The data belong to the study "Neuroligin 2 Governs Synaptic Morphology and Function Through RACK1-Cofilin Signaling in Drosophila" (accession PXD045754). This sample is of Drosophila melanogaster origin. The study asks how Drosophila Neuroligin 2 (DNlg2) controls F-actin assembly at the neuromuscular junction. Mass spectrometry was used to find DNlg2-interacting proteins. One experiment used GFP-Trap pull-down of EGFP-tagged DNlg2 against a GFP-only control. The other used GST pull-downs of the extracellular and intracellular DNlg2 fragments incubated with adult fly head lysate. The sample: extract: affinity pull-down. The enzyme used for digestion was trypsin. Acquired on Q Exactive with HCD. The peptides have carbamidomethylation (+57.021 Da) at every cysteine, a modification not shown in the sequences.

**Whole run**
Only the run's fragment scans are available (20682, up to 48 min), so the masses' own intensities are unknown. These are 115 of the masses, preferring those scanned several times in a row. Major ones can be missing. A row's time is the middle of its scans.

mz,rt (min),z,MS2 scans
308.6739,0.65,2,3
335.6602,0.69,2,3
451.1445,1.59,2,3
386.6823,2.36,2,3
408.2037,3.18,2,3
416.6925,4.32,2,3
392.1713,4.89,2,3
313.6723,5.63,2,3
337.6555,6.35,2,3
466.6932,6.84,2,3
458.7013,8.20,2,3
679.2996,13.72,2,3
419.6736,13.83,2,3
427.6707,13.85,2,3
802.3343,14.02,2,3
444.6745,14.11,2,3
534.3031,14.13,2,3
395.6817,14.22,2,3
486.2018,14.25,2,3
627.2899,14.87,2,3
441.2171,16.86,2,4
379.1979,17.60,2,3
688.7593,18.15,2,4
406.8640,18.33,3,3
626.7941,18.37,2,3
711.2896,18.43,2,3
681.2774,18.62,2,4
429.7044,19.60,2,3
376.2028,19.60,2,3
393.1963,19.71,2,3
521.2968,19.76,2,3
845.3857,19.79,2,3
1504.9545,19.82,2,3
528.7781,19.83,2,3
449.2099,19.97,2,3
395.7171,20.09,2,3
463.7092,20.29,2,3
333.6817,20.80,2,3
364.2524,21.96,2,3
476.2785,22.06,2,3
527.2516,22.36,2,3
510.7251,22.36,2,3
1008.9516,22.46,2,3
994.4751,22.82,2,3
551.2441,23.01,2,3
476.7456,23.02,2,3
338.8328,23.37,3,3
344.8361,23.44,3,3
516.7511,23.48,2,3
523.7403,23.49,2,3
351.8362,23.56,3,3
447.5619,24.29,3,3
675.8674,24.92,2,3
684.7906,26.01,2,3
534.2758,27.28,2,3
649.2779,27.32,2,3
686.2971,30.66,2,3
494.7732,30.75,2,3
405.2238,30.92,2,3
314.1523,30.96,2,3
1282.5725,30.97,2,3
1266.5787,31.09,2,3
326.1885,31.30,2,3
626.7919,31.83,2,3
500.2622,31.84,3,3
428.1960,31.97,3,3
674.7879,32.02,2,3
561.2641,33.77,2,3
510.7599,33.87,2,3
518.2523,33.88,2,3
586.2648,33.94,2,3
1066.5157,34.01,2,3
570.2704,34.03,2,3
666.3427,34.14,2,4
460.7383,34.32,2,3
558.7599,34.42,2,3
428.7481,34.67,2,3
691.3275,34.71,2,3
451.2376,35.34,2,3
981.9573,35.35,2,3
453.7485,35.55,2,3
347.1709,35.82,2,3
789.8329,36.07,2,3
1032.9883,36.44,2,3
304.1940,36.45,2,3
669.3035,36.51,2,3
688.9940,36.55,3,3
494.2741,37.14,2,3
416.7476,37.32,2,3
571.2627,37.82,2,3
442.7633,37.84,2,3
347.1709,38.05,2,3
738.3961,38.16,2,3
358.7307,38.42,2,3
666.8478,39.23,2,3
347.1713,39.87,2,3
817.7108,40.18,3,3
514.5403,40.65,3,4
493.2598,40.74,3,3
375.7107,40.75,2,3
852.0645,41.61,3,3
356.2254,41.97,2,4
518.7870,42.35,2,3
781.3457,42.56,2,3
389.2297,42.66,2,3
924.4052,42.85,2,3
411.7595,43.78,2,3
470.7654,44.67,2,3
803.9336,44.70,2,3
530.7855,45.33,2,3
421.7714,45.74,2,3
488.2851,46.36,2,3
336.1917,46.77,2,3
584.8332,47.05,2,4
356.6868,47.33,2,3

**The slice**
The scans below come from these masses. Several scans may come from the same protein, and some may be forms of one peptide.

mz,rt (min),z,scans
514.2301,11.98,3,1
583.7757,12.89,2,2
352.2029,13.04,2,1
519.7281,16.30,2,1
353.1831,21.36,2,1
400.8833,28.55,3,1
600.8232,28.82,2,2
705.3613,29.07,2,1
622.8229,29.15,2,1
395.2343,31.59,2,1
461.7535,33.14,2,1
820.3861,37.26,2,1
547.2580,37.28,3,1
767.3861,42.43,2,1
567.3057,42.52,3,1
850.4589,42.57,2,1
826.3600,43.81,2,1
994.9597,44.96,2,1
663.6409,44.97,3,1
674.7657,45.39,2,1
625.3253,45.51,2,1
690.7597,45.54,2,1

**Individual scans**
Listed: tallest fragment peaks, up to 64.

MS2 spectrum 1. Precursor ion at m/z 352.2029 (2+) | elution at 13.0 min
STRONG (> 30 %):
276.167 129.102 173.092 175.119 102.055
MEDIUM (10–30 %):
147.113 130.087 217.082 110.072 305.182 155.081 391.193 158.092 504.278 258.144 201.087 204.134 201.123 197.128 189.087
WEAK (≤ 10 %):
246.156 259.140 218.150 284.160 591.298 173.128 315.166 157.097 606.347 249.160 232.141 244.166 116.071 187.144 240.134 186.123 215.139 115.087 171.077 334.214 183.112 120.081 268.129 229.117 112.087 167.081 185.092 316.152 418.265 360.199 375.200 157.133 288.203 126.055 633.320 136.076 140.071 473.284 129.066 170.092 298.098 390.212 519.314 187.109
Assignment: PSTLSAK
Est. probability: 99%
Protein: Prolyl endopeptidase (Dmel\CG5355, Q9VKW5)
Fragment assignments: 129.102 y1-H2O | 130.087 y1-NH3 | 147.113 y1 | 157.097 a2 | 167.081 b2-H2O | 185.092 b2 | 201.123 y2-NH3 | 218.150 y2 | 258.144 a3 | 268.129 b3-H2O | 305.182 y3 | 418.265 y4 | 519.314 y5 | 606.347 y6

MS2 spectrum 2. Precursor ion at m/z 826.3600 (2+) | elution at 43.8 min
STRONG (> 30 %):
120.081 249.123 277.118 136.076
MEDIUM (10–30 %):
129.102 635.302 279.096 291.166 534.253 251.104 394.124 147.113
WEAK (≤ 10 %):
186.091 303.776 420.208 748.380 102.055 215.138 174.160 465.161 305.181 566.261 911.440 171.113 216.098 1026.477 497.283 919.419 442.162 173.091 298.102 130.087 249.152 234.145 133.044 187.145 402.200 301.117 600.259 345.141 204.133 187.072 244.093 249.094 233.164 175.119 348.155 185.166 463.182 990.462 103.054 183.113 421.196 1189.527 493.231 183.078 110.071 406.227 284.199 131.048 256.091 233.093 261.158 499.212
Assignment: FEADYDYITNEGSK
Est. probability: 99%
Protein: Prolyl endopeptidase (Dmel\CG5355, Q9VKW5)
Fragment assignments: 102.055 Imm-E | 120.081 Imm-F | 129.102 y1-H2O | 130.087 y1-NH3 | 136.076 Imm-Y | 147.113 y1 | 187.072 AD internal | 187.145 IT-CO internal | 215.138 IT internal | 216.098 TN internal | 234.145 y2 | 244.093 NE internal | 249.123 a2 | 251.104 DY-CO internal | 277.118 b2 | 279.096 DY internal | 291.166 y3 | 345.141 TNE internal | 348.155 b3 | 394.124 DYD internal | 402.200 y4-H2O | 420.208 y4 | 442.162 YDY internal | 463.182 b4 | 465.161 ADYD internal | 493.231 DYIT internal | 534.253 y5 | 635.302 y6 | 748.380 y7 | 911.440 y8 | 1026.477 y9 | 1189.527 y10

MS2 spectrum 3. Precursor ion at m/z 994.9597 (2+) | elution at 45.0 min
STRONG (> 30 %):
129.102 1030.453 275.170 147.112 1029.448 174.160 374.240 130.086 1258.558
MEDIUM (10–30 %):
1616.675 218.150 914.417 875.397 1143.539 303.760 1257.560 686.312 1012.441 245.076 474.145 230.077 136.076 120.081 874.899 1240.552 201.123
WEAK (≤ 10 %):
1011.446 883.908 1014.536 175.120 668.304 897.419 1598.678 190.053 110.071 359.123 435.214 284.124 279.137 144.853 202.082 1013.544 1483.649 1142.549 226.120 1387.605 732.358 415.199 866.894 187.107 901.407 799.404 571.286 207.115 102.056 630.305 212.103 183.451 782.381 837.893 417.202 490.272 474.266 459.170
Assignment: EGLRDDLDDIDENDVGAK
Est. probability: 99%
Protein: Cytochrome P450 4g1 (Cyp4g1, Q9V3S0)
Fragment assignments: 102.056 a1 | 129.102 y1-H2O | 130.086 y1-NH3 | 147.112 y1 | 201.123 y2-NH3 | 218.150 y2 | 275.170 y3 | 359.123 DEN internal | 374.240 y4 | 459.170 DDLD internal | 474.145 DEND internal | 571.286 b5 | 668.304 b6-H2O | 686.312 b6 | 732.358 y7 | 782.381 b7-NH3 | 799.404 b7 | 914.417 b8 | 1011.446 b9-H2O | 1012.441 b9-NH3 | 1029.448 b9 | 1142.549 b10 | 1240.552 b11-NH3 | 1257.560 b11

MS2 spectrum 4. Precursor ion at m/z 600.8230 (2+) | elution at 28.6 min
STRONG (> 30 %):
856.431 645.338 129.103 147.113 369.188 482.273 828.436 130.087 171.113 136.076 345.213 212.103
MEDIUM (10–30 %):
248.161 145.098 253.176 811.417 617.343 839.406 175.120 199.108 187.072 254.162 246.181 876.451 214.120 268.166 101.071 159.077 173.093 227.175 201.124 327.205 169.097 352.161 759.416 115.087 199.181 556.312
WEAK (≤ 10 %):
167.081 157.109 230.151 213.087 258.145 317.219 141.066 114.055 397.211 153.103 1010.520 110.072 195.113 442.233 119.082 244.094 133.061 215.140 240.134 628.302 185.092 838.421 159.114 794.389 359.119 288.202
Assignment: RPDIYPNPTK
Est. probability: 99%
Protein: Cytochrome P450 4g1 (Cyp4g1, Q9V3S0)
Fragment assignments: 129.103 y1-H2O | 130.087 y1-NH3 | 136.076 Imm-Y | 147.113 y1 | 171.113 PT-CO internal | 185.092 PD-CO internal | 199.108 PT internal | 212.103 PN internal | 213.087 PD internal | 230.151 y2-H2O | 248.161 y2 | 254.162 b2 | 327.205 y3-H2O | 345.213 y3 | 352.161 b3-NH3 | 369.188 b3 | 442.233 y4-NH3 | 482.273 b4 | 556.312 y5 | 617.343 a5 | 628.302 b5-NH3 | 645.338 b5 | 828.436 a7 | 838.421 b7-H2O | 839.406 b7-NH3 | 856.431 b7

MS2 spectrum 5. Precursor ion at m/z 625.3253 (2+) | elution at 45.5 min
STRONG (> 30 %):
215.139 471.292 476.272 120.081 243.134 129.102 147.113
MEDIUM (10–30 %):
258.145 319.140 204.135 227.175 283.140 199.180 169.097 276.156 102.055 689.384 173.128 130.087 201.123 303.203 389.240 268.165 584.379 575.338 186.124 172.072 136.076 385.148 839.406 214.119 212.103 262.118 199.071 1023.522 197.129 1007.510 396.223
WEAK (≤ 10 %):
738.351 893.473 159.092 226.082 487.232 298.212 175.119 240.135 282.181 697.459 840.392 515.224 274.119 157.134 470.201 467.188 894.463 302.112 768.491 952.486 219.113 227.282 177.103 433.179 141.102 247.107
Assignment: LENGFNVSLEK
Est. probability: 99%
Protein: Cytochrome P450 4g1 (Cyp4g1, Q9V3S0)
Fragment assignments: 102.055 Imm-E | 120.081 Imm-F | 129.102 y1-H2O | 130.087 y1-NH3 | 147.113 y1 | 215.139 a2 | 243.134 b2 | 258.145 y2-H2O | 276.156 y2 | 319.140 NGF internal | 389.240 y3 | 476.272 y4 | 575.338 y5 | 689.384 y6 | 893.473 y8 | 1007.510 y9
Likely co-fragmented peptide: ILALTGQYGTGR (2+, m/z 625.35): 175.119 y1 | 227.175 b2 | 298.212 b3 | 738.351 y7 | 839.406 y8 | 952.486 y9 | 1023.522 y10

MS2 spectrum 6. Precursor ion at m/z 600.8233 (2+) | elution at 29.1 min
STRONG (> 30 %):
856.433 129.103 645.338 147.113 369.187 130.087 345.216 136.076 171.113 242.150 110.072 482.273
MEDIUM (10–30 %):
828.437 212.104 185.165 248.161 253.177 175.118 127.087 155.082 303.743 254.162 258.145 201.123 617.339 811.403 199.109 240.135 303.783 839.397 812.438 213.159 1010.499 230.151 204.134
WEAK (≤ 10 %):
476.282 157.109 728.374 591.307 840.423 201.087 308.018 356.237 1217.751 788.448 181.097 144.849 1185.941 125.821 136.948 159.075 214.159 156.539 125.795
Same precursor as scan 4. Recurring here: scan 4's b2, b3, b4, b5, b7, y1, y2 and y3.
Assignment: RPDIYPNPTK
Est. probability: 99%
Protein: Cytochrome P450 4g1 (Cyp4g1, Q9V3S0)
Fragment assignments: 129.103 y1-H2O | 130.087 y1-NH3 | 136.076 Imm-Y | 147.113 y1 | 171.113 PT-CO internal | 181.097 PT-H2O internal | 199.109 PT internal | 212.104 PN internal | 230.151 y2-H2O | 248.161 y2 | 254.162 b2 | 345.216 y3 | 369.187 b3 | 482.273 b4 | 617.339 a5 | 645.338 b5 | 828.437 a7 | 856.433 b7

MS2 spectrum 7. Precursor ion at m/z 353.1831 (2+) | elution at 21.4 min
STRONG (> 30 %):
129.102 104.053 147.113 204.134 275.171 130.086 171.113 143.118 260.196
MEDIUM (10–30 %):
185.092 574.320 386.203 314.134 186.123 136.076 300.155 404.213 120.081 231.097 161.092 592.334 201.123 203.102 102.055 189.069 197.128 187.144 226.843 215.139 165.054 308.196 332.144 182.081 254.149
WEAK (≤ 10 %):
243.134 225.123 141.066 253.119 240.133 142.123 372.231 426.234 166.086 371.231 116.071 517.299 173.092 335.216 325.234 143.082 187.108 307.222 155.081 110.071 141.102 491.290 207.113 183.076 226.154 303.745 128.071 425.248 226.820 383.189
Assignment: MGLEAGK
Est. probability: 99%
Protein: Cytochrome P450 4g1 (Cyp4g1, Q9V3S0)
Fragment assignments: 102.055 Imm-E | 104.053 Imm-M | 129.102 y1-H2O | 130.086 y1-NH3 | 147.113 y1 | 186.123 y2-H2O | 187.108 y2-NH3 | 189.069 b2 | 204.134 y2 | 275.171 y3 | 300.155 GLE internal | 386.203 y4-H2O | 404.213 y4 | 517.299 y5 | 574.320 y6

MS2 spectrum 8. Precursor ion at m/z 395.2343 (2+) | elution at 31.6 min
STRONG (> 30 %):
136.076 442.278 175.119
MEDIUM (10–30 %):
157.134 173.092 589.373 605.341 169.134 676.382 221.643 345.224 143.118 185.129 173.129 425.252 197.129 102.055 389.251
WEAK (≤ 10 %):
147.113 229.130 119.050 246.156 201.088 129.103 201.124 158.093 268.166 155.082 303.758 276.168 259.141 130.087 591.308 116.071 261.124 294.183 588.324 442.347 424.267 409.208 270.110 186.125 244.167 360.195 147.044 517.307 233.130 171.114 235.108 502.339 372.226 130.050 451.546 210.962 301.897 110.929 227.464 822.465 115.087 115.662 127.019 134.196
Assignment: LAYPVAR
Est. probability: 99%
Protein: Prolyl endopeptidase (Dmel\CG5355, Q9VKW5)
Fragment assignments: 136.076 Imm-Y | 143.118 VA-CO internal | 157.134 a2 | 158.093 y1-NH3 | 169.134 PV-CO internal | 171.114 VA internal | 175.119 y1 | 185.129 b2 | 197.129 PV internal | 221.643 y4^2 | 229.130 y2-NH3 | 233.130 YP-CO internal | 235.108 AY internal | 246.156 y2 | 261.124 YP internal | 268.166 PVA internal | 345.224 y3 | 360.195 YPV internal | 424.267 y4-H2O | 425.252 y4-NH3 | 442.278 y4 | 605.341 y5 | 676.382 y6

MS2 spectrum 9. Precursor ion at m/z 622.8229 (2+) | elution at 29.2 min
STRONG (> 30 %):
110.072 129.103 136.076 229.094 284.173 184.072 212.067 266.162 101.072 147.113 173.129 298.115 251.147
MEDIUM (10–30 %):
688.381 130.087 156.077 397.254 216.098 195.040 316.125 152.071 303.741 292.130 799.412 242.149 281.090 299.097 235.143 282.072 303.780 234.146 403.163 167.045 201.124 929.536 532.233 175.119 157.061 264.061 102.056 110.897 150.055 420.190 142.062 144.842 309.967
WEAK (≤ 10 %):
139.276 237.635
Assignment: NNSLQYQLHK
Est. probability: 99%
Protein: Eukaryotic translation initiation factor 4E1 (eIF4E1, P48598)
Fragment assignments: 101.072 Imm-Q | 110.072 Imm-H | 129.103 y1-H2O | 130.087 y1-NH3 | 136.076 Imm-Y | 147.113 y1 | 173.129 SL-CO internal | 201.124 SL internal | 212.067 b2-NH3 | 229.094 b2 | 242.149 LQ internal | 266.162 y2-H2O | 284.173 y2 | 292.130 QY internal | 298.115 b3-H2O | 299.097 b3-NH3 | 316.125 b3 | 397.254 y3 | 420.190 QYQ internal | 688.381 y5 | 799.412 y6-NH3 | 929.536 y7

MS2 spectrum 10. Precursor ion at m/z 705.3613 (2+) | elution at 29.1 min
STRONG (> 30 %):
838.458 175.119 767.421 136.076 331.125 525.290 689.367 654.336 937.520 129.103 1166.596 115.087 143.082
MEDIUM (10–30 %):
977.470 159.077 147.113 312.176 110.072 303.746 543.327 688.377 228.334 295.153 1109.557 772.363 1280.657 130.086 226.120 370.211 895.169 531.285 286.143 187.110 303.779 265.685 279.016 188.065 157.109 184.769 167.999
Assignment: AATGGDVALENVHR
Est. probability: 99%
Protein: Anamorsin homolog (CIAPIN1, Q9V3Y2)
Fragment assignments: 110.072 Imm-H | 115.087 a2 | 143.082 b2 | 157.109 y1-H2O | 159.077 TG internal | 175.119 y1 | 226.120 b3-H2O | 295.153 y2-NH3 | 312.176 y2 | 331.125 TGGD internal | 525.290 y4 | 654.336 y5 | 767.421 y6 | 838.458 y7 | 937.520 y8 | 1109.557 y10 | 1166.596 y11

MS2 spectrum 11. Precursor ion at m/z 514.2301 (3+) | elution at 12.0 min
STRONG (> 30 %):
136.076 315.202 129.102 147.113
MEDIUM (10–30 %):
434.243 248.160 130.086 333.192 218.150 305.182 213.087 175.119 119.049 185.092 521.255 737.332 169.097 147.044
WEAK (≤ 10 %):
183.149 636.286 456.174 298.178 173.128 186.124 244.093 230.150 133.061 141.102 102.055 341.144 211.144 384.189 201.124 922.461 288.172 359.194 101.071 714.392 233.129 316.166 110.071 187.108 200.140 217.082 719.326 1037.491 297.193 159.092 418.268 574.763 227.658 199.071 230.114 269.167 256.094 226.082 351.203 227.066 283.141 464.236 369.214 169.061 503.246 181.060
Assignment: YPDQDGKTDGSETK
Est. probability: 99%
Protein: Prolyl endopeptidase (Dmel\CG5355, Q9VKW5)
Fragment assignments: 101.071 Imm-Q | 102.055 Imm-E | 129.102 y1-H2O | 130.086 y1-NH3 | 136.076 Imm-Y | 147.113 y1 | 230.150 y2-H2O | 233.129 a2 | 248.160 y2 | 341.144 PDQ internal | 359.194 y3-H2O | 456.174 PDQD internal | 464.236 y4 | 503.246 y5-H2O | 521.255 y5 | 574.763 y11-NH3^2 | 636.286 y6 | 719.326 y7-H2O | 737.332 y7 | 922.461 y9 | 1037.491 y10

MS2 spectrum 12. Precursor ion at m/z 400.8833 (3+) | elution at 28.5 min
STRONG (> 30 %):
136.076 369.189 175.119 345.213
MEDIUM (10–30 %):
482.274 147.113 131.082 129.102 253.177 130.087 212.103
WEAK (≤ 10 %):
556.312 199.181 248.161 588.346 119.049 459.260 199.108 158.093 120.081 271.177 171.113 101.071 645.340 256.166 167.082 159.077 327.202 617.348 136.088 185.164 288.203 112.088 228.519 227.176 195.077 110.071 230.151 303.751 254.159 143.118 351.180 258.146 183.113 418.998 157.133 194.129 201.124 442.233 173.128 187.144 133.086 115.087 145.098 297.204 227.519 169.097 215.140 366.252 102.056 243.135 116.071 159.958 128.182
The same neutral mass as scan 4, in a different charge state and at about the same time. The peaks in common include scan 4's b2, b3, b4, b5, y1, y2, y3 and y5.
Assignment: RPDIYPNPTK
Est. probability: 99%
Protein: Cytochrome P450 4g1 (Cyp4g1, Q9V3S0)
Fragment assignments: 112.088 Imm-R-NH3 | 116.071 y2-NH3^2 | 129.102 y1-H2O | 130.087 y1-NH3 | 136.076 Imm-Y | 147.113 y1 | 171.113 PT-CO internal | 199.108 PT internal | 212.103 PN internal | 230.151 y2-H2O | 248.161 y2 | 254.159 b2 | 327.202 y3-H2O | 345.213 y3 | 351.180 b3-H2O | 369.189 b3 | 442.233 y4-NH3 | 459.260 y4 | 482.274 b4 | 556.312 y5 | 645.340 b5

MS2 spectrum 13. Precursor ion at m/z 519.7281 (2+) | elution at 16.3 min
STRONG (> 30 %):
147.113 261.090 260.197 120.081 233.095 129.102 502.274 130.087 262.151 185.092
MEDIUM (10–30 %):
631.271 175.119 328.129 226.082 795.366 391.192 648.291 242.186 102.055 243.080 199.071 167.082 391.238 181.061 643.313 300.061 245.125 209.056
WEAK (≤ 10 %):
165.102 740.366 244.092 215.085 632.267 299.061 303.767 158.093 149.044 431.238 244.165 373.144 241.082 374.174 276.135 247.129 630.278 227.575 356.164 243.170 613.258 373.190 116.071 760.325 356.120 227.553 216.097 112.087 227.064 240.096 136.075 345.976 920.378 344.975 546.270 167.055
Assignment: ENFQEESR
Est. probability: 95%
Protein: Cytochrome P450 4g1 (Cyp4g1, Q9V3S0)
Fragment assignments: 102.055 a1 | 112.087 Imm-R-NH3 | 120.081 Imm-F | 158.093 y1-NH3 | 175.119 y1 | 216.097 a2 | 226.082 b2-H2O | 227.064 b2-NH3 | 244.092 b2 | 245.125 y2-NH3 | 262.151 y2 | 391.192 y3 | 630.278 y5-H2O | 631.271 y5-NH3 | 648.291 y5 | 795.366 y6

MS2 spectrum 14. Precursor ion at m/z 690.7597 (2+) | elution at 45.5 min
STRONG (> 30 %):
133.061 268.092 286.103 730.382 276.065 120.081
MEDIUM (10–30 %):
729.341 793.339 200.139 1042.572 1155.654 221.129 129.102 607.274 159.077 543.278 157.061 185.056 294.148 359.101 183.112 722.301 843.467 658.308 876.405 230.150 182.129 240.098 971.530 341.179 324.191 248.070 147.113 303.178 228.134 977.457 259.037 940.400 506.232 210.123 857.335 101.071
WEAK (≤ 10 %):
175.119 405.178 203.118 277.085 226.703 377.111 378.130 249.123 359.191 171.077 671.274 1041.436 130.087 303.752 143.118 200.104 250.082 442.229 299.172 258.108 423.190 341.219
Assignment: DCTFADTM(+15.99)EM(+15.99)K
Est. probability: 99%
Protein: Cytochrome P450 4g1 (Cyp4g1, Q9V3S0)
Fragment assignments: 120.081 Imm-F | 129.102 y1-H2O | 130.087 y1-NH3 | 147.113 y1 | 230.150 y2-CH4SO | 248.070 a2 | 276.065 b2 | 294.148 y2 | 359.101 b3-H2O | 359.191 y3-CH4SO | 377.111 b3 | 405.178 y3-H2O | 423.190 y3 | 607.274 y5-CH4SO | 671.274 y5 | 722.301 y6-CH4SO | 793.339 y7-CH4SO | 857.335 y7

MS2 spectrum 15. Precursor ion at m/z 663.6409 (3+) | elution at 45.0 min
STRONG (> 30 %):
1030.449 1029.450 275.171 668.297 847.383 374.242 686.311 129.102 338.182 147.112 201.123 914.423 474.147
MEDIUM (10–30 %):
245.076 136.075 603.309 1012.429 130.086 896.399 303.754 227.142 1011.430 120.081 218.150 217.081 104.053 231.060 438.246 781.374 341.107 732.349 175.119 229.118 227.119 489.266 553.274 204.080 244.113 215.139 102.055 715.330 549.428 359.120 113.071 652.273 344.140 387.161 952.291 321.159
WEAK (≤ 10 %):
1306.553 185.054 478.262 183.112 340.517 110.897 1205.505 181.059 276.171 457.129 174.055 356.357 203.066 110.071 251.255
Same neutral mass as scan 3, at another charge and at about the same time. The peaks in common include scan 3's b6, b8, b9, y1, y2, y3, y4 and y7.
Assignment: EGLRDDLDDIDENDVGAK
Est. probability: 99%
Protein: Cytochrome P450 4g1 (Cyp4g1, Q9V3S0)
Fragment assignments: 102.055 a1 | 129.102 y1-H2O | 130.086 y1-NH3 | 147.112 y1 | 201.123 y2-NH3 | 203.066 DD-CO internal | 217.081 DE-CO internal | 218.150 y2 | 229.118 DL internal | 231.060 DD internal | 245.076 DE internal | 275.171 y3 | 341.107 DEN-H2O internal | 359.120 DEN internal | 374.242 y4 | 387.161 RDD internal | 438.246 b4-H2O | 474.147 DEND internal | 489.266 y5 | 553.274 b5-H2O | 603.309 y6 | 668.297 b6-H2O | 686.311 b6 | 715.330 y7-NH3 | 732.349 y7 | 781.374 b7-H2O | 847.383 y8 | 896.399 b8-H2O | 914.423 b8 | 1011.430 b9-H2O | 1012.429 b9-NH3 | 1029.450 b9 | 1030.449 b9+i

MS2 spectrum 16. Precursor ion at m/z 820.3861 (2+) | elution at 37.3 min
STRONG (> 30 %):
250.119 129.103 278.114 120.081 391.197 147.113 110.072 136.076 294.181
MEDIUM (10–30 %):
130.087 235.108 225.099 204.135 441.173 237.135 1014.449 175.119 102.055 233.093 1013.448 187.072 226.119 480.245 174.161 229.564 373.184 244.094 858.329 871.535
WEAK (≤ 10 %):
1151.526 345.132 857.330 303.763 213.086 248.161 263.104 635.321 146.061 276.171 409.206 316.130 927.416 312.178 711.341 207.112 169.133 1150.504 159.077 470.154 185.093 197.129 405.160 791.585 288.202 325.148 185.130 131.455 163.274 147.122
Assignment: NYIVHSTDTEADFK
Est. probability: 99%
Protein: Cytochrome P450 4g1 (Cyp4g1, Q9V3S0)
Fragment assignments: 102.055 Imm-E | 110.072 Imm-H | 120.081 Imm-F | 129.103 y1-H2O | 130.087 y1-NH3 | 136.076 Imm-Y | 147.113 y1 | 159.077 AD-CO internal | 187.072 AD internal | 225.099 HS internal | 235.108 DF-CO internal | 237.135 VH internal | 250.119 a2 | 263.104 DF internal | 276.171 y2-H2O | 278.114 b2 | 294.181 y2 | 373.184 b3-H2O | 391.197 b3 | 405.160 STDT internal | 409.206 y3 | 441.173 HSTD internal | 480.245 y4 | 1013.448 y9 | 1014.449 b9-NH3 | 1150.504 y10

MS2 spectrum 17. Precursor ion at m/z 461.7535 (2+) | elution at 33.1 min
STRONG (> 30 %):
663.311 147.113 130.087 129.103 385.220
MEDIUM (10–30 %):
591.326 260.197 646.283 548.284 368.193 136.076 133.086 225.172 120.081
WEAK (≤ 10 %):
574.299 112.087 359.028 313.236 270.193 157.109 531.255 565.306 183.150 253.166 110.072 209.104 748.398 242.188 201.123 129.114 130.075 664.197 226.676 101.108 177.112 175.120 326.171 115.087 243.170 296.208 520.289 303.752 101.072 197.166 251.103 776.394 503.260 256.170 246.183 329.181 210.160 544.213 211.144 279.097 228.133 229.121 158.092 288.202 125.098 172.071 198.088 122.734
Assignment: RLDYDLK
Est. probability: 98%
Protein: Cytochrome P450 4g1 (Cyp4g1, Q9V3S0)
Fragment assignments: 101.108 Imm-K | 112.087 Imm-R-NH3 | 129.103 y1-H2O | 129.114 a1 | 130.087 y1-NH3 | 136.076 Imm-Y | 147.113 y1 | 242.188 y2-H2O | 243.170 y2-NH3 | 251.103 DY-CO internal | 253.166 b2-NH3 | 260.197 y2 | 270.193 b2 | 279.097 DY internal | 368.193 b3-NH3 | 385.220 b3 | 520.289 a4 | 531.255 b4-NH3 | 548.284 b4 | 646.283 b5-NH3 | 663.311 b5 | 748.398 a6 | 776.394 b6

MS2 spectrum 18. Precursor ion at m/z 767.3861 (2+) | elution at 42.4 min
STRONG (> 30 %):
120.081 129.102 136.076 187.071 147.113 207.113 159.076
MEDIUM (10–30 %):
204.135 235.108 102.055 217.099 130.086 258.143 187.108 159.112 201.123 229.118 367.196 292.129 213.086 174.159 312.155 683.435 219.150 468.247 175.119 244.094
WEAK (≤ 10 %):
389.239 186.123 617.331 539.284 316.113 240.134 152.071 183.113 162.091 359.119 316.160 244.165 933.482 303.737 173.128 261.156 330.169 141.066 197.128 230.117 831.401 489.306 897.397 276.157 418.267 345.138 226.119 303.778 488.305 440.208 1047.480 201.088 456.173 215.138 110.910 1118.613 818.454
Assignment: DAETGKDLSEVLEK
Est. probability: 90%
Protein: Prolyl endopeptidase (Dmel\CG5355, Q9VKW5)
Fragment assignments: 102.055 Imm-E | 129.102 y1-H2O | 130.086 y1-NH3 | 147.113 y1 | 159.076 a2 | 187.071 b2 | 258.143 y2-H2O | 276.157 y2 | 316.113 b3 | 389.239 y3 | 456.173 b5-H2O | 488.305 y4

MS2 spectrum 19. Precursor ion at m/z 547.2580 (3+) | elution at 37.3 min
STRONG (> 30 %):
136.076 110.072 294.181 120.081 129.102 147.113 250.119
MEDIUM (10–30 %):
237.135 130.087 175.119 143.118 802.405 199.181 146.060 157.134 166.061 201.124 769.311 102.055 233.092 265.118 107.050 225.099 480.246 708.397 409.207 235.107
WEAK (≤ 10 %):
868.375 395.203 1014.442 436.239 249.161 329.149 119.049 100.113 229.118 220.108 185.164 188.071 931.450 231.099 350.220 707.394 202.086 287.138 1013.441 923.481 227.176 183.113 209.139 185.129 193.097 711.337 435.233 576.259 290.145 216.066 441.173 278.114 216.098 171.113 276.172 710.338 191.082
The same neutral mass as scan 16, at another charge and at about the same time. Recurring here: scan 16's b2, y1, y2, y3, y4 and y9.
Assignment: NYIVHSTDTEADFK
Est. probability: 99%
Protein: Cytochrome P450 4g1 (Cyp4g1, Q9V3S0)
Fragment assignments: 102.055 Imm-E | 110.072 Imm-H | 120.081 Imm-F | 129.102 y1-H2O | 130.087 y1-NH3 | 136.076 Imm-Y | 147.113 y1 | 209.139 VH-CO internal | 225.099 HS internal | 231.099 TE internal | 237.135 VH internal | 250.119 a2 | 276.172 y2-H2O | 278.114 b2 | 294.181 y2 | 350.220 IVH internal | 409.207 y3 | 441.173 HSTD internal | 480.246 y4 | 710.338 y6 | 1013.441 y9

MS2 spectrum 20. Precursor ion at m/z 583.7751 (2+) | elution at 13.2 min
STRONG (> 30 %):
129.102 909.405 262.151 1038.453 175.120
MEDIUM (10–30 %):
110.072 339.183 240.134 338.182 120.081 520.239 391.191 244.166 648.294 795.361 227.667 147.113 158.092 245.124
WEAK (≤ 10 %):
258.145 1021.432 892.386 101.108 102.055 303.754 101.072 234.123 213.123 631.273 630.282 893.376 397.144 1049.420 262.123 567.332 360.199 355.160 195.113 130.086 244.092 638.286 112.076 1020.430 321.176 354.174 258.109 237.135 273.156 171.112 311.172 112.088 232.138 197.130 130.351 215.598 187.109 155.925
Against scan 13, this peptide measures about 128.09 Da heavier. Recurring here: scan 13's y1, y2, y3, y5 and y6.
Assignment: KENFQEESR
Est. probability: 99%
Protein: Cytochrome P450 4g1 (Cyp4g1, Q9V3S0)
Fragment assignments: 101.072 Imm-Q | 101.108 a1 | 102.055 Imm-E | 112.088 Imm-R-NH3 | 120.081 Imm-F | 158.092 y1-NH3 | 175.120 y1 | 240.134 b2-H2O | 244.092 EN internal | 245.124 y2-NH3 | 258.109 QE internal | 258.145 b2 | 262.151 y2 | 354.174 b3-H2O | 355.160 b3-NH3 | 391.191 y3 | 520.239 y4 | 630.282 b5-NH3 | 631.273 y5-NH3 | 648.294 y5 | 795.361 y6 | 892.386 y7-NH3 | 909.405 y7 | 1020.430 y8-H2O | 1021.432 y8-NH3 | 1038.453 y8

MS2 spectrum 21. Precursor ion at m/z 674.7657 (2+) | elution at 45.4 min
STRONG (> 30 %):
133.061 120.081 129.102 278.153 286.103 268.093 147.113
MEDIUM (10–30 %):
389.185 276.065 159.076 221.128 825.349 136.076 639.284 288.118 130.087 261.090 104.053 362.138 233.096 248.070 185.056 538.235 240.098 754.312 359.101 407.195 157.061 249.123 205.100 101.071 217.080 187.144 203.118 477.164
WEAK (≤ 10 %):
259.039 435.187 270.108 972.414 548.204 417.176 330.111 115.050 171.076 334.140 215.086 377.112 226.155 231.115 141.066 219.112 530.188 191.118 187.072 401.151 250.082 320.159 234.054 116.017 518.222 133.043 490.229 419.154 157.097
Relative to scan 14, the neutral mass is about 31.99 Da lighter. Shared peaks include that scan's b2, b3 and y1. Moved by the same mass: scan 14's y5 to 639.284, y7 to 825.349.
Assignment: DCTFADTMEMK
Est. probability: 99%
Protein: Cytochrome P450 4g1 (Cyp4g1, Q9V3S0)
Fragment assignments: 104.053 Imm-M | 120.081 Imm-F | 129.102 y1-H2O | 130.087 y1-NH3 | 133.043 Imm-C(cam) | 147.113 y1 | 248.070 a2 | 270.108 ADT-H2O internal | 276.065 b2 | 278.153 y2 | 288.118 ADT internal | 320.159 TFA internal | 334.140 FAD internal | 359.101 b3-H2O | 362.138 TME internal | 377.112 b3 | 389.185 y3-H2O | 407.195 y3 | 435.187 TFAD internal | 477.164 DTME internal | 538.235 y4 | 639.284 y5 | 754.312 y6 | 825.349 y7 | 972.414 y8

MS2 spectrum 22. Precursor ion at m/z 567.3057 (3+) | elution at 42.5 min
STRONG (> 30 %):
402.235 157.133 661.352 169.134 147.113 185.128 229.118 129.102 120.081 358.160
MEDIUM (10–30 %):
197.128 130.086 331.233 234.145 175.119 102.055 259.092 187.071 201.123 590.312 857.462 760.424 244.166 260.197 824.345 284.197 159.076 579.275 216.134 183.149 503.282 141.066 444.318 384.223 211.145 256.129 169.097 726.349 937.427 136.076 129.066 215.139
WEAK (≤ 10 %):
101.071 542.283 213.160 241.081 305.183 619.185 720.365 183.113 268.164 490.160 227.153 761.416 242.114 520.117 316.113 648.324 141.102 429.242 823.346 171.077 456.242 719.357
Assignment: AIVEEISTPVASTPASK
Est. probability: 90%
Protein: Cytochrome P450 4g1 (Cyp4g1, Q9V3S0)
Fragment assignments: 102.055 Imm-E | 129.102 y1-H2O | 130.086 y1-NH3 | 141.066 AS-H2O internal | 141.102 PA-CO internal | 147.113 y1 | 157.133 a2 | 159.076 AS internal | 169.097 PA internal | 169.134 PV-CO internal | 183.113 IS-H2O internal | 185.128 b2 | 197.128 PV internal | 201.123 IS internal | 213.160 IV internal | 216.134 y2-H2O | 229.118 VE internal | 234.145 y2 | 241.081 EE-H2O internal | 256.129 PAS internal | 259.092 EE internal | 268.164 PVA internal | 284.197 b3 | 305.183 y3 | 358.160 VEE internal | 384.223 y4-H2O | 402.235 y4 | 429.242 y9^2 | 456.242 PVAST internal | 503.282 y5 | 542.283 b5 | 590.312 y6 | 661.352 y7 | 760.424 y8

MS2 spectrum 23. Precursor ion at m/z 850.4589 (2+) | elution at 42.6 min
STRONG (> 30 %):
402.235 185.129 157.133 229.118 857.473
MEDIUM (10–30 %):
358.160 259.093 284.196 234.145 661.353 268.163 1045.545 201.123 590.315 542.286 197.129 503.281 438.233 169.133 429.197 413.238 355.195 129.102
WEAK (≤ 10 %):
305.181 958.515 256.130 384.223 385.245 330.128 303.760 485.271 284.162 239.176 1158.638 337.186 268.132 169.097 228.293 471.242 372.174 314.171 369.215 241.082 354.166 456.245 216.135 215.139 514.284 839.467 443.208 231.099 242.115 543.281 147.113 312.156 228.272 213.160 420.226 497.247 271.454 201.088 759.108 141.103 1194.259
Same neutral mass as scan 22, in a different charge state and at about the same time. Shared peaks include that scan's b5, y1, y2, y3, y4, y5, y6 and y7.
Assignment: AIVEEISTPVASTPASK
Est. probability: 99%
Protein: Cytochrome P450 4g1 (Cyp4g1, Q9V3S0)
Fragment assignments: 129.102 y1-H2O | 141.103 PA-CO internal | 147.113 y1 | 157.133 a2 | 169.097 PA internal | 169.133 PV-CO internal | 185.129 b2 | 197.129 PV internal | 201.123 IS internal | 213.160 IV internal | 216.135 y2-H2O | 229.118 VE internal | 231.099 EE-CO internal | 234.145 y2 | 241.082 EE-H2O internal | 256.130 PAS internal | 259.093 EE internal | 268.163 PVA internal | 284.196 b3 | 305.181 y3 | 354.166 EEI-H2O internal | 355.195 PVAS internal | 358.160 VEE internal | 369.215 TPVA internal | 372.174 EEI internal | 384.223 y4-H2O | 385.245 a4 | 402.235 y4 | 413.238 b4 | 456.245 PVAST internal | 471.242 IVEE internal | 485.271 y5-H2O | 503.281 y5 | 514.284 a5 | 542.286 b5 | 590.315 y6 | 661.353 y7 | 839.467 y9-H2O | 857.473 y9 | 958.515 y10 | 1045.545 y11 | 1158.638 y12

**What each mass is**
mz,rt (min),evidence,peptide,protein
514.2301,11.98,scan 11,YPDQDGKTDGSETK,Prolyl endopeptidase (Q9VKW5)
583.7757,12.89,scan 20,KENFQEESR,Cyp4g1
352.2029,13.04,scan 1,PSTLSAK,Prolyl endopeptidase (Q9VKW5)
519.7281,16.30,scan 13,ENFQEESR,Cyp4g1
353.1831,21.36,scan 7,MGLEAGK,Cyp4g1
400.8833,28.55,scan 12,RPDIYPNPTK,Cyp4g1
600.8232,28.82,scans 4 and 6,RPDIYPNPTK,Cyp4g1
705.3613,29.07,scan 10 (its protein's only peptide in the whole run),AATGGDVALENVHR,CIAPIN1 (rests on one peptide)
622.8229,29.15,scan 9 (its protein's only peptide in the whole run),NNSLQYQLHK,eIF4E1 (rests on one peptide)
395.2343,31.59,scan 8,LAYPVAR,Prolyl endopeptidase (Q9VKW5)
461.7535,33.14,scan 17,RLDYDLK,Cyp4g1
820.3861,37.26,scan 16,NYIVHSTDTEADFK,Cyp4g1
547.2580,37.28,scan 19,NYIVHSTDTEADFK,Cyp4g1
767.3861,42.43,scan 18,DAETGKDLSEVLEK,Prolyl endopeptidase (Q9VKW5)
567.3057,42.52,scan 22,AIVEEISTPVASTPASK,Cyp4g1
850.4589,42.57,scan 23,AIVEEISTPVASTPASK,Cyp4g1
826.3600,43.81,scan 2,FEADYDYITNEGSK,Prolyl endopeptidase (Q9VKW5)
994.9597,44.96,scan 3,EGLRDDLDDIDENDVGAK,Cyp4g1
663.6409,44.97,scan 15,EGLRDDLDDIDENDVGAK,Cyp4g1
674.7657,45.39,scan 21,DCTFADTMEMK,Cyp4g1
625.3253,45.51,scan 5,LENGFNVSLEK,Cyp4g1
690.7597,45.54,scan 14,DCTFADTM(+15.99)EM(+15.99)K,Cyp4g1

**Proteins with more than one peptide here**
- Scans 1, 2, 8, 11 and 18: 5 peptides of Prolyl endopeptidase (Dmel\CG5355, Q9VKW5). These scans cover residues 41-54, 203-216, 236-249 and 330-343 of its 756 residues.
- Scans 3, 4, 5, 6, 7, 12, 13, 14, 15, 16, 17, 19, 20, 21, 22 and 23: 10 peptides of Cytochrome P450 4g1 (Cyp4g1, Q9V3S0). These scans cover residues 182-188, 277-302, 304-321, 397-407, 429-435, 459-468, 517-530 and 539-549 of its 556 residues.